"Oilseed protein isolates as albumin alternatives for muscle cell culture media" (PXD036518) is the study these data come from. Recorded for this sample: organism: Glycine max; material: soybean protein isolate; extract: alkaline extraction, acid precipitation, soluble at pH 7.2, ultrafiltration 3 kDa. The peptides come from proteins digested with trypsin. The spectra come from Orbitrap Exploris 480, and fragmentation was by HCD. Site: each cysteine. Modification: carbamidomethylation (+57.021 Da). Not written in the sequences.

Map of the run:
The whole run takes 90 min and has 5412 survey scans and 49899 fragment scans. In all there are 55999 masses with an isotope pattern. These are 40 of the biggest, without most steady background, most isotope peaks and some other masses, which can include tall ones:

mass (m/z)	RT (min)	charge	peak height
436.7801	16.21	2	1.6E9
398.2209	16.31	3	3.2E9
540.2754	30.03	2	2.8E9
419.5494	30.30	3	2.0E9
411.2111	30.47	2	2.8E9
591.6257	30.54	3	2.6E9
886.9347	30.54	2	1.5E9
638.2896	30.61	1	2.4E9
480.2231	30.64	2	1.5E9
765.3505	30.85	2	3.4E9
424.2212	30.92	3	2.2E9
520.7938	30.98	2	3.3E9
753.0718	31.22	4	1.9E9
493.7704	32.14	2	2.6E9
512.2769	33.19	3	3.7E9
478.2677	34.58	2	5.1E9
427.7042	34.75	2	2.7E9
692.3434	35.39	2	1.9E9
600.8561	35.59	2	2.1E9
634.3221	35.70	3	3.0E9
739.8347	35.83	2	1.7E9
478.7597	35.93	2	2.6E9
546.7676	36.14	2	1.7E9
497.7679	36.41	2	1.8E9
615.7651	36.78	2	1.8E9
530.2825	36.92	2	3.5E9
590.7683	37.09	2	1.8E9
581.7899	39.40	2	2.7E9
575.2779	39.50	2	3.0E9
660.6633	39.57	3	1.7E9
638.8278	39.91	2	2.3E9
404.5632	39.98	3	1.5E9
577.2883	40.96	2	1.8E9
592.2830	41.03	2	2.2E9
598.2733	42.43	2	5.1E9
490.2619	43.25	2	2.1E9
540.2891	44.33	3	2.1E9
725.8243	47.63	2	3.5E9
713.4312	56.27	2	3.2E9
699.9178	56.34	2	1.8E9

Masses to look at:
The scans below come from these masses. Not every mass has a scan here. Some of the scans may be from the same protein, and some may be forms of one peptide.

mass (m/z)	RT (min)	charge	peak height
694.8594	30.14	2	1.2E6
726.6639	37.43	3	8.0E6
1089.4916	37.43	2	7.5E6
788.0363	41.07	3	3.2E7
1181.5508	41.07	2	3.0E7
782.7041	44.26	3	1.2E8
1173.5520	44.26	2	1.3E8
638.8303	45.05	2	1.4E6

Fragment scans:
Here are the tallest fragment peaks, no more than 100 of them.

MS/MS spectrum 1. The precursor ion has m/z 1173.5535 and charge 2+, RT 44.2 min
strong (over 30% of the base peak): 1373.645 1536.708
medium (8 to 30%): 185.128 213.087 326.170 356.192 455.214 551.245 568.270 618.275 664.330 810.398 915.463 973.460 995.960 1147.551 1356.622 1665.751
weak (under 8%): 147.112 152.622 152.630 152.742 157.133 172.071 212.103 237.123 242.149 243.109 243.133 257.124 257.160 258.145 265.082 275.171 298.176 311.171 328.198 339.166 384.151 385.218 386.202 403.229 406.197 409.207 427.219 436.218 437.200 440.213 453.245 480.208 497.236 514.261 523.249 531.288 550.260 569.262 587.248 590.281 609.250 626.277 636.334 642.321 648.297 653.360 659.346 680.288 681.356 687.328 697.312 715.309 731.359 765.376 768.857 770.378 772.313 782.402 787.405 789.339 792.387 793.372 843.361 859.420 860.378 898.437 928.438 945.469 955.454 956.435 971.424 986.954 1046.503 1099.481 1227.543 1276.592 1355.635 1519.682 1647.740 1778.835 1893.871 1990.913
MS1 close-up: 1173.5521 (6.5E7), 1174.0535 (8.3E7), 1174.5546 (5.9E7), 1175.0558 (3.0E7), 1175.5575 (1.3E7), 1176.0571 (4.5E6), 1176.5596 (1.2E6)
Possible peptides:
- LAGNPDIEYPETMQQQQQQK [confident, 99%]
Annotation: 147.11: y1 | 157.13: a2 | 172.07: internal GN | 185.13: b2 | 212.10: internal NP | 213.09: internal PD | 242.15: b3 | 243.11: internal AGN | 243.13: internal IE | 257.12: internal QQ | 257.16: y2-H2O | 258.15: y2-NH3 | 275.17: y2 | 326.17: internal PDI | 328.20: a4 | 339.17: b4-NH3 | 356.19: b4 | 384.15: internal GNPD | 385.22: y3-H2O | 386.20: y3-NH3 | 403.23: y3 | 406.20: internal IEY | 436.22: b5-NH3 | 440.21: internal NPDI | 453.25: b5 | 455.21: internal PDIE | 514.26: y4-NH3 | 531.29: y4 | 550.26: b6-H2O | 551.25: b6-NH3 | 568.27: b6 | 587.25: internal PETMQ | 618.28: internal PDIEY | 642.32: y5-NH3 | 653.36: a7 | 659.35: y5 | 664.33: b7-NH3 | 681.36: b7 | 687.33: y11++ | 715.31: internal PETMQQ | 768.86: y12++ | 770.38: y6-NH3 | 782.40: a8 | 787.41: y6 | 792.39: b8-H2O | 793.37: b8-NH3 | 810.40: b8 | 898.44: y7-NH3 | 915.46: y7 | 945.47: a9 | 955.45: b9-H2O | 956.44: b9-NH3 | 973.46: b9 | 986.95: y16-H2O++ | 995.96: y16++ | 1046.50: y8 | 1147.55: y9 | 1276.59: y10 | 1355.64: y11-H2O | 1356.62: y11-NH3 | 1373.65: y11 | 1519.68: y12-NH3 | 1536.71: y12 | 1647.74: y13-H2O | 1665.75: y13 | 1778.84: y14 | 1893.87: y15 | 1990.91: y16

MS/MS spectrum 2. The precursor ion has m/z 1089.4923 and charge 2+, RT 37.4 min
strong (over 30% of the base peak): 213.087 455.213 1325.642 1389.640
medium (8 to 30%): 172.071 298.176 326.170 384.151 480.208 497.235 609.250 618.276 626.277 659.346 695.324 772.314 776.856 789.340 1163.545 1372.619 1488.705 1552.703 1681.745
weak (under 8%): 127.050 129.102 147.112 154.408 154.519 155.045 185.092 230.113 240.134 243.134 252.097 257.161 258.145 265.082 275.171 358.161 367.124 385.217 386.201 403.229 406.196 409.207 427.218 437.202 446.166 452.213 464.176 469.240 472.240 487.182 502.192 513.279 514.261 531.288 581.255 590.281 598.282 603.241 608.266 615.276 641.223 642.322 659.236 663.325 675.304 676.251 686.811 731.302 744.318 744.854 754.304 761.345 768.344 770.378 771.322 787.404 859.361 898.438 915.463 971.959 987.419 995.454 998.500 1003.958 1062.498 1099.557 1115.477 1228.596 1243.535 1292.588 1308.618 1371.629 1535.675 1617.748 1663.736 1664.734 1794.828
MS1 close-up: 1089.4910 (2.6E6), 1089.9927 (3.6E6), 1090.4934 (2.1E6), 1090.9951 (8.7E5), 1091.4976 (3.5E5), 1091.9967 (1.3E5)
Relative to scan 1, this peptide measures about 168.12 Da lighter. The peaks in common include that scan's y1, y2, y3, y4, y5, y6 and y7.
Possible peptides:
- GNPDIEYPETM(ox)QQQQQQK [confident, 99%]
Annotation: 129.10: y1-H2O | 147.11: y1 | 155.05: b2-NH3 | 172.07: b2 | 185.09: internal PD-CO | 213.09: internal PD | 243.13: internal IE | 252.10: b3-NH3 | 257.16: y2-H2O | 258.15: y2-NH3 | 275.17: y2 | 326.17: internal PDI | 358.16: internal DIE | 367.12: b4-NH3 | 384.15: b4 | 385.22: y3-H2O | 386.20: y3-NH3 | 403.23: y3 | 406.20: internal IEY | 455.21: internal PDIE | 469.24: a5 | 480.21: b5-NH3 | 497.24: b5 | 513.28: y4-H2O | 514.26: y4-NH3 | 531.29: y4 | 598.28: a6 | 603.24: internal PETM(ox)Q | 608.27: b6-H2O | 609.25: b6-NH3 | 618.28: internal PDIEY | 626.28: b6 | 642.32: y5-NH3 | 659.35: y5 | 663.33: y11-CH4SO++ | 686.81: y11-NH3++ | 695.32: y11++ | 731.30: internal PETM(ox)QQ | 744.85: y12-CH4SO++ | 761.35: a7 | 768.34: y12-NH3++ | 770.38: y6-NH3 | 771.32: b7-H2O | 772.31: b7-NH3 | 776.86: y12++ | 787.40: y6 | 789.34: b7 | 898.44: y7-NH3 | 915.46: y7 | 971.96: y16-CH4SO++ | 995.45: y16-NH3++ | 998.50: y8-CH4SO | 1003.96: y16++ | 1062.50: y8 | 1163.55: y9 | 1228.60: y10-CH4SO | 1292.59: y10 | 1325.64: y11-CH4SO | 1371.63: y11-H2O | 1372.62: y11-NH3 | 1389.64: y11 | 1488.71: y12-CH4SO | 1535.68: y12-NH3 | 1552.70: y12 | 1617.75: y13-CH4SO | 1663.74: y13-H2O | 1664.73: y13-H2O M+1 | 1681.75: y13 | 1794.83: y14

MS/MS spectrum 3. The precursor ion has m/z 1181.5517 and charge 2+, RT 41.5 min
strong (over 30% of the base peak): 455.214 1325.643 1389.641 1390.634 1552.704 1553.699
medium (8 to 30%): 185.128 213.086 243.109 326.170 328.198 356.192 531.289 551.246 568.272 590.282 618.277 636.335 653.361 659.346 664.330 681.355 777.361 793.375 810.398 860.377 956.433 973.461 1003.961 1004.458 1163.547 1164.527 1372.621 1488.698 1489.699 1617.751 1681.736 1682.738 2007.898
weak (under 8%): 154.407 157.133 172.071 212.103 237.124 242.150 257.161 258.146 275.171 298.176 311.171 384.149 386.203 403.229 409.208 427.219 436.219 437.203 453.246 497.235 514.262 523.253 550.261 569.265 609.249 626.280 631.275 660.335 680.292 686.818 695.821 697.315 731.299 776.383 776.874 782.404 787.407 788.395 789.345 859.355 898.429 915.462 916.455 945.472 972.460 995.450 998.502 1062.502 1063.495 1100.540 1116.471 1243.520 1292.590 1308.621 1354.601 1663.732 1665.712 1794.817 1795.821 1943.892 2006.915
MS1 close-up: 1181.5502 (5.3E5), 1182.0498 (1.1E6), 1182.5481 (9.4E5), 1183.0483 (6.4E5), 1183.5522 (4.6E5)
Against scan 1, this peptide measures about 16.00 Da heavier. Shared peaks include that scan's b8, b9, y2, y3, y4, y5, y6 and y7. Moved by the same mass: that scan's y8 to 1062.50, y9 to 1163.55, y10 to 1292.59, y11 to 1389.64, y12 to 1552.70.
Possible peptides:
- LAGNPDIEYPETM(ox)QQQQQQK [confident, 99%]
Annotation: 157.13: a2 | 172.07: internal GN | 185.13: b2 | 212.10: internal NP | 213.09: internal PD | 242.15: b3 | 243.11: internal AGN | 257.16: y2-H2O | 258.15: y2-NH3 | 275.17: y2 | 326.17: internal PDI | 328.20: a4 | 356.19: b4 | 384.15: internal GNPD | 386.20: y3-NH3 | 403.23: y3 | 436.22: b5-NH3 | 453.25: b5 | 455.21: internal PDIE | 514.26: y4-NH3 | 531.29: y4 | 550.26: b6-H2O | 551.25: b6-NH3 | 568.27: b6 | 618.28: internal PDIEY | 653.36: a7 | 659.35: y5 | 664.33: b7-NH3 | 681.36: b7 | 686.82: y11-NH3++ | 731.30: internal PETM(ox)QQ | 782.40: a8 | 787.41: y6 | 793.38: b8-NH3 | 810.40: b8 | 898.43: y7-NH3 | 915.46: y7 | 945.47: a9 | 956.43: b9-NH3 | 973.46: b9 | 995.45: y16-NH3++ | 998.50: y8-CH4SO | 1003.96: y16++ | 1004.46: y16++ M+1 | 1062.50: y8 | 1163.55: y9 | 1292.59: y10 | 1325.64: y11-CH4SO | 1372.62: y11-NH3 | 1389.64: y11 | 1390.63: y11 M+1 | 1488.70: y12-CH4SO | 1489.70: y12-CH4SO M+1 | 1552.70: y12 | 1553.70: y12 M+1 | 1617.75: y13-CH4SO | 1663.73: y13-H2O | 1681.74: y13 | 1682.74: y13 M+1 | 1794.82: y14 | 1795.82: y14 M+1 | 2006.92: y16

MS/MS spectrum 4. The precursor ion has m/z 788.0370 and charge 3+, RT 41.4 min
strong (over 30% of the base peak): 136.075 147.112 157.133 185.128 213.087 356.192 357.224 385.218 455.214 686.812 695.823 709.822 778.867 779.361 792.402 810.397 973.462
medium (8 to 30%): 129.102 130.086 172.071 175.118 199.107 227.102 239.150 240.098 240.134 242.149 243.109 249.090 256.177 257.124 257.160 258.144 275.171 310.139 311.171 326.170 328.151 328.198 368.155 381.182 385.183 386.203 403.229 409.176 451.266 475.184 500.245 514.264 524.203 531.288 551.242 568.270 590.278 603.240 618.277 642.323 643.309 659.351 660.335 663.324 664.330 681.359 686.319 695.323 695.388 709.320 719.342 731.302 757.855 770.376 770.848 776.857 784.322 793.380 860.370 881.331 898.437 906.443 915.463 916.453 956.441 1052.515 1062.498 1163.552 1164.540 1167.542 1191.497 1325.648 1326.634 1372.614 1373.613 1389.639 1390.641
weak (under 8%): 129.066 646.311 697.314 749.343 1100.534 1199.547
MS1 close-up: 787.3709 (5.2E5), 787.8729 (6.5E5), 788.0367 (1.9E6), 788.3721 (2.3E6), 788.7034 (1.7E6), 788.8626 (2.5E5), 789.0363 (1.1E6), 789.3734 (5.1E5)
Same neutral mass as scan 3, at another charge and at about the same time. Recurring here: that scan's y2, y3, y4, y5, y7, y8, y9 and y11.
Possible peptides:
- LAGNPDIEYPETM(ox)QQQQQQK [confident, 99%]
Annotation: 129.07: internal AG | 129.10: y1-H2O | 130.09: y1-NH3 | 136.08: imm Y | 147.11: y1 | 157.13: a2 | 172.07: internal GN | 185.13: b2 | 199.11: internal PE-CO | 213.09: internal PD | 227.10: internal PE | 242.15: b3 | 243.11: internal AGN | 249.09: internal TM(ox) | 257.12: internal QQ | 257.16: y2-H2O | 258.14: y2-NH3 | 275.17: y2 | 310.14: internal PET-H2O | 326.17: internal PDI | 328.15: internal PET | 328.20: a4 | 356.19: b4 | 385.18: internal QQQ | 385.22: y3-H2O | 386.20: y3-NH3 | 403.23: y3 | 455.21: internal PDIE | 475.18: internal PETM(ox) | 514.26: y4-NH3 | 531.29: y4 | 551.24: b6-NH3 | 568.27: b6 | 603.24: internal PETM(ox)Q | 618.28: internal PDIEY | 642.32: y5-NH3 | 659.35: y5 | 663.32: y11-CH4SO++ | 664.33: b7-NH3 | 681.36: b7 | 686.32: y11-H2O++ | 686.81: y11-NH3++ | 695.32: y11++ | 695.82: y11++ M+1 | 731.30: internal PETM(ox)QQ | 770.38: y6-NH3 | 776.86: y12++ | 810.40: b8 | 898.44: y7-NH3 | 915.46: y7 | 956.44: b9-NH3 | 973.46: b9 | 1062.50: y8 | 1163.55: y9 | 1199.55: b11 | 1325.65: y11-CH4SO | 1372.61: y11-NH3 | 1373.61: y11-NH3 M+1 | 1389.64: y11 | 1390.64: y11 M+1

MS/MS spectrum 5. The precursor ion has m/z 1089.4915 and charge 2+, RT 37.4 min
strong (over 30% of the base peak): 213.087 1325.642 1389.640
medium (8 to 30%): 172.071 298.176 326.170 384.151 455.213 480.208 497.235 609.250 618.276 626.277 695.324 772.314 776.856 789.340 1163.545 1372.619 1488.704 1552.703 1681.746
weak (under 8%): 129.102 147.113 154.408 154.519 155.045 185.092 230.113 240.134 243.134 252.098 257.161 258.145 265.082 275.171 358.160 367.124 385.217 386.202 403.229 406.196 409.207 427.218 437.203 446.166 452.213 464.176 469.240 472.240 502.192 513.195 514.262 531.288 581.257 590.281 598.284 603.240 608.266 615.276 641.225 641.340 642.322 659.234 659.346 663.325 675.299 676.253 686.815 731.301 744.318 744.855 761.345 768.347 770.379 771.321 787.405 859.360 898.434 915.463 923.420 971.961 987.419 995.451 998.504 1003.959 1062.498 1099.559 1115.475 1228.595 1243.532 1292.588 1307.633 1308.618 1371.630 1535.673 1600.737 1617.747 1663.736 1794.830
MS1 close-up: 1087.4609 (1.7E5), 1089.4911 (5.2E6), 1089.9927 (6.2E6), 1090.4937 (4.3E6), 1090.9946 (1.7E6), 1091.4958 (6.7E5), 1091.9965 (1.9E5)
The same precursor as scan 2 and at about the same time. Shared peaks include scan 2's y10, y11, y11++, y12, y12++, y13, y14 and y16++.
Possible peptides:
- GNPDIEYPETM(ox)QQQQQQK [confident, 99%]
Annotation: 129.10: y1-H2O | 147.11: y1 | 155.05: b2-NH3 | 172.07: b2 | 185.09: internal PD-CO | 213.09: internal PD | 243.13: internal IE | 252.10: b3-NH3 | 257.16: y2-H2O | 258.15: y2-NH3 | 275.17: y2 | 326.17: internal PDI | 358.16: internal DIE | 367.12: b4-NH3 | 384.15: b4 | 385.22: y3-H2O | 386.20: y3-NH3 | 403.23: y3 | 406.20: internal IEY | 455.21: internal PDIE | 469.24: a5 | 480.21: b5-NH3 | 497.24: b5 | 514.26: y4-NH3 | 531.29: y4 | 598.28: a6 | 603.24: internal PETM(ox)Q | 608.27: b6-H2O | 609.25: b6-NH3 | 618.28: internal PDIEY | 626.28: b6 | 642.32: y5-NH3 | 659.35: y5 | 663.33: y11-CH4SO++ | 686.82: y11-NH3++ | 695.32: y11++ | 731.30: internal PETM(ox)QQ | 744.86: y12-CH4SO++ | 761.35: a7 | 768.35: y12-NH3++ | 770.38: y6-NH3 | 772.31: b7-NH3 | 776.86: y12++ | 787.41: y6 | 789.34: b7 | 898.43: y7-NH3 | 915.46: y7 | 971.96: y16-CH4SO++ | 995.45: y16-NH3++ | 998.50: y8-CH4SO | 1003.96: y16++ | 1062.50: y8 | 1163.55: y9 | 1228.60: y10-CH4SO | 1292.59: y10 | 1325.64: y11-CH4SO | 1371.63: y11-H2O | 1372.62: y11-NH3 | 1389.64: y11 | 1488.70: y12-CH4SO | 1535.67: y12-NH3 | 1552.70: y12 | 1617.75: y13-CH4SO | 1663.74: y13-H2O | 1681.75: y13 | 1794.83: y14

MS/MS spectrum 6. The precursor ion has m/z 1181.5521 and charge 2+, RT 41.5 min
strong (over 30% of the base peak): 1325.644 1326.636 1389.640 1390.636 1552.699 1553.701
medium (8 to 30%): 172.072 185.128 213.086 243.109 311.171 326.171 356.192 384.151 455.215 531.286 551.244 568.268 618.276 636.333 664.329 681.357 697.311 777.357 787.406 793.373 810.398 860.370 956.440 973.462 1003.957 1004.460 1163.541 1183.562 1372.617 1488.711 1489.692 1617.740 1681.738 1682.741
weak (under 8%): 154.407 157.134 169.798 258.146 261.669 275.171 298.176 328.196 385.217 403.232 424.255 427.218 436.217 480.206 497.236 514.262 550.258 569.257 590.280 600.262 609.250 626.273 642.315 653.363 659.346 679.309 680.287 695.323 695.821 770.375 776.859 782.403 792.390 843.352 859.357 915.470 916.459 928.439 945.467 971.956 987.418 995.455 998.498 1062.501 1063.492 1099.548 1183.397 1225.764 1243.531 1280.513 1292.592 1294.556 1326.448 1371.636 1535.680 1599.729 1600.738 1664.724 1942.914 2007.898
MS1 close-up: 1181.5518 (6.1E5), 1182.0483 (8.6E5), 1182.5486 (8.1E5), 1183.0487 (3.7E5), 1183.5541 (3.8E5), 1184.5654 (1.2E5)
The same neutral mass as scan 4, at another charge and at about the same time. Recurring here: that scan's y4, y5, y7, y8, y9, y11, y11++ and y12++.
Possible peptides:
- LAGNPDIEYPETM(ox)QQQQQQK [confident, 99%]
Annotation: 157.13: a2 | 172.07: internal GN | 185.13: b2 | 213.09: internal PD | 243.11: internal AGN | 258.15: y2-NH3 | 275.17: y2 | 326.17: internal PDI | 328.20: a4 | 356.19: b4 | 384.15: internal GNPD | 385.22: y3-H2O | 403.23: y3 | 436.22: b5-NH3 | 455.22: internal PDIE | 514.26: y4-NH3 | 531.29: y4 | 550.26: b6-H2O | 551.24: b6-NH3 | 568.27: b6 | 618.28: internal PDIEY | 642.32: y5-NH3 | 653.36: a7 | 659.35: y5 | 664.33: b7-NH3 | 681.36: b7 | 695.32: y11++ | 695.82: y11++ M+1 | 770.38: y6-NH3 | 776.86: y12++ | 777.36: y12++ M+1 | 782.40: a8 | 787.41: y6 | 792.39: b8-H2O | 793.37: b8-NH3 | 810.40: b8 | 915.47: y7 | 945.47: a9 | 956.44: b9-NH3 | 971.96: y16-CH4SO++ | 973.46: b9 | 995.46: y16-NH3++ | 998.50: y8-CH4SO | 1003.96: y16++ | 1004.46: y16++ M+1 | 1062.50: y8 | 1099.55: y9-CH4SO | 1163.54: y9 | 1292.59: y10 | 1325.64: y11-CH4SO | 1326.64: y11-CH4SO M+1 | 1371.64: y11-H2O | 1372.62: y11-NH3 | 1389.64: y11 | 1390.64: y11 M+1 | 1488.71: y12-CH4SO | 1535.68: y12-NH3 | 1552.70: y12 | 1553.70: y12 M+1 | 1617.74: y13-CH4SO | 1664.72: y13-NH3 | 1681.74: y13 | 1682.74: y13 M+1 | 1942.91: y16-CH4SO

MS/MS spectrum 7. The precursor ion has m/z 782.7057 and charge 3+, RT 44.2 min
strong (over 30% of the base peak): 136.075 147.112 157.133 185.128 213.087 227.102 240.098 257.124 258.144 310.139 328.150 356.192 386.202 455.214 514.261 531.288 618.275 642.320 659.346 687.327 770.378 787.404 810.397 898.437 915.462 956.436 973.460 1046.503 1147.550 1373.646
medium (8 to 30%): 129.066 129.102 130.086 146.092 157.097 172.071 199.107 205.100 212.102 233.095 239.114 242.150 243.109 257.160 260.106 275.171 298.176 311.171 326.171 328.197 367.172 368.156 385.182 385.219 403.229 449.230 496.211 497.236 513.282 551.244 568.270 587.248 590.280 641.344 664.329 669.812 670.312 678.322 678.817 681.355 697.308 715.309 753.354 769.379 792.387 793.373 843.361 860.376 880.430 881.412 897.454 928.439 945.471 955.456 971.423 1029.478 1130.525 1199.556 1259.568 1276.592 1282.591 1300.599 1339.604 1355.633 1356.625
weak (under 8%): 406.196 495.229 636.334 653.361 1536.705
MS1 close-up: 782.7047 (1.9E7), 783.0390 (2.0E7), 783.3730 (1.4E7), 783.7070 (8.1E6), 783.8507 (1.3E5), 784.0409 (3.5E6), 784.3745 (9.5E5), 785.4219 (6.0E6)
Same neutral mass as scan 1, in a different charge state and at about the same time. Recurring here: scan 1's y6, y7, y8, y9, y10, y11, y11++ and y12.
Possible peptides:
- LAGNPDIEYPETMQQQQQQK [confident, 99%]
Annotation: 129.07: internal AG | 129.10: y1-H2O | 130.09: y1-NH3 | 136.08: imm Y | 147.11: y1 | 157.13: a2 | 172.07: internal GN | 185.13: b2 | 199.11: internal PE-CO | 205.10: internal TM-CO | 212.10: internal NP | 213.09: internal PD | 227.10: internal PE | 233.10: internal TM | 242.15: b3 | 243.11: internal AGN | 257.12: internal QQ | 257.16: y2-H2O | 258.14: y2-NH3 | 260.11: internal MQ | 275.17: y2 | 310.14: internal PET-H2O | 326.17: internal PDI | 328.15: internal PET | 328.20: a4 | 356.19: b4 | 385.18: internal QQQ | 385.22: y3-H2O | 386.20: y3-NH3 | 403.23: y3 | 406.20: internal IEY | 455.21: internal PDIE | 514.26: y4-NH3 | 531.29: y4 | 551.24: b6-NH3 | 568.27: b6 | 587.25: internal PETMQ | 618.28: internal PDIEY | 642.32: y5-NH3 | 653.36: a7 | 659.35: y5 | 664.33: b7-NH3 | 678.32: y11-H2O++ | 678.82: y11-NH3++ | 681.36: b7 | 687.33: y11++ | 715.31: internal PETMQQ | 770.38: y6-NH3 | 787.40: y6 | 792.39: b8-H2O | 793.37: b8-NH3 | 810.40: b8 | 881.41: y14-NH3++ | 898.44: y7-NH3 | 915.46: y7 | 945.47: a9 | 955.46: b9-H2O | 956.44: b9-NH3 | 973.46: b9 | 1029.48: y8-NH3 | 1046.50: y8 | 1130.53: y9-NH3 | 1147.55: y9 | 1199.56: b11 | 1259.57: y10-NH3 | 1276.59: y10 | 1282.59: b12-H2O | 1300.60: b12 | 1355.63: y11-H2O | 1356.63: y11-NH3 | 1373.65: y11 | 1536.71: y12

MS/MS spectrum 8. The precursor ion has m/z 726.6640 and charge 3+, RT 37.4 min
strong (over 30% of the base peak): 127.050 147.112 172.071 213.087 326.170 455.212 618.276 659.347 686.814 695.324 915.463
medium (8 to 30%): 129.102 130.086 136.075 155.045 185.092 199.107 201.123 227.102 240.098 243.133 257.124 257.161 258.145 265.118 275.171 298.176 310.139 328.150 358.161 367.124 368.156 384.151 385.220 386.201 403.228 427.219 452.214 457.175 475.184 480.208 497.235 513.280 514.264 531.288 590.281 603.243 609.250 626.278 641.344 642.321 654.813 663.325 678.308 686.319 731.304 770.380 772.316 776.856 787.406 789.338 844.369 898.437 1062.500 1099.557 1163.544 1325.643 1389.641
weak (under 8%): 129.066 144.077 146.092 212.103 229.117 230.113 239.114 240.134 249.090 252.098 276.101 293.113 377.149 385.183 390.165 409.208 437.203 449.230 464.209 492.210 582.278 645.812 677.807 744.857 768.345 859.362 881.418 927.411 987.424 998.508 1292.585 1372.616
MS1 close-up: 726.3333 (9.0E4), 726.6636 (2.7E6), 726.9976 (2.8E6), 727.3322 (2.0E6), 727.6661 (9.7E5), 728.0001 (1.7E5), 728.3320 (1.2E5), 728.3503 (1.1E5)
Same neutral mass as scan 2, at another charge and at about the same time. Shared peaks include scan 2's y6, y7, y8, y9, y10, y11, y11++ and y12++.
Possible peptides:
- GNPDIEYPETM(ox)QQQQQQK [confident, 99%]
Annotation: 129.10: y1-H2O | 130.09: y1-NH3 | 136.08: imm Y | 144.08: a2 | 147.11: y1 | 155.05: b2-NH3 | 172.07: b2 | 185.09: internal PD-CO | 199.11: internal PE-CO | 201.12: internal DI-CO | 212.10: internal NP | 213.09: internal PD | 227.10: internal PE | 229.12: internal DI | 243.13: internal IE | 249.09: internal TM(ox) | 252.10: b3-NH3 | 257.12: internal QQ | 257.16: y2-H2O | 258.15: y2-NH3 | 265.12: internal EY-CO | 275.17: y2 | 276.10: internal M(ox)Q | 293.11: internal EY | 310.14: internal PET-H2O | 326.17: internal PDI | 328.15: internal PET | 358.16: internal DIE | 367.12: b4-NH3 | 377.15: internal TM(ox)Q | 384.15: b4 | 385.18: internal QQQ | 385.22: y3-H2O | 386.20: y3-NH3 | 390.17: internal EYP | 403.23: y3 | 455.21: internal PDIE | 475.18: internal PETM(ox) | 480.21: b5-NH3 | 497.24: b5 | 513.28: y4-H2O | 514.26: y4-NH3 | 531.29: y4 | 582.28: y9++ | 603.24: internal PETM(ox)Q | 609.25: b6-NH3 | 618.28: internal PDIEY | 626.28: b6 | 642.32: y5-NH3 | 659.35: y5 | 663.33: y11-CH4SO++ | 686.32: y11-H2O++ | 686.81: y11-NH3++ | 695.32: y11++ | 731.30: internal PETM(ox)QQ | 744.86: y12-CH4SO++ | 768.35: y12-NH3++ | 770.38: y6-NH3 | 772.32: b7-NH3 | 776.86: y12++ | 787.41: y6 | 789.34: b7 | 898.44: y7-NH3 | 915.46: y7 | 1062.50: y8 | 1163.54: y9 | 1292.59: y10 | 1325.64: y11-CH4SO | 1372.62: y11-NH3 | 1389.64: y11

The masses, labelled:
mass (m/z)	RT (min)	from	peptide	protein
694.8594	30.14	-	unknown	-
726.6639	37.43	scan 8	GNPDIEYPETM(ox)QQQQQQK	GY4
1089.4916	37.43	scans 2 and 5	GNPDIEYPETM(ox)QQQQQQK	GY4
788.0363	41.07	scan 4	LAGNPDIEYPETM(ox)QQQQQQK	GY4
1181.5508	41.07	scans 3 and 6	LAGNPDIEYPETM(ox)QQQQQQK	GY4
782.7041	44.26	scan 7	LAGNPDIEYPETMQQQQQQK	GY4
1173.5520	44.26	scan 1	LAGNPDIEYPETMQQQQQQK	GY4
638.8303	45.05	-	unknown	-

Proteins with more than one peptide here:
- Scans 1, 2, 3, 4, 5, 6, 7 and 8: 2 peptides of Glycinin G4 (GY4, P02858). These scans cover residues 189-208 of its 563 residues.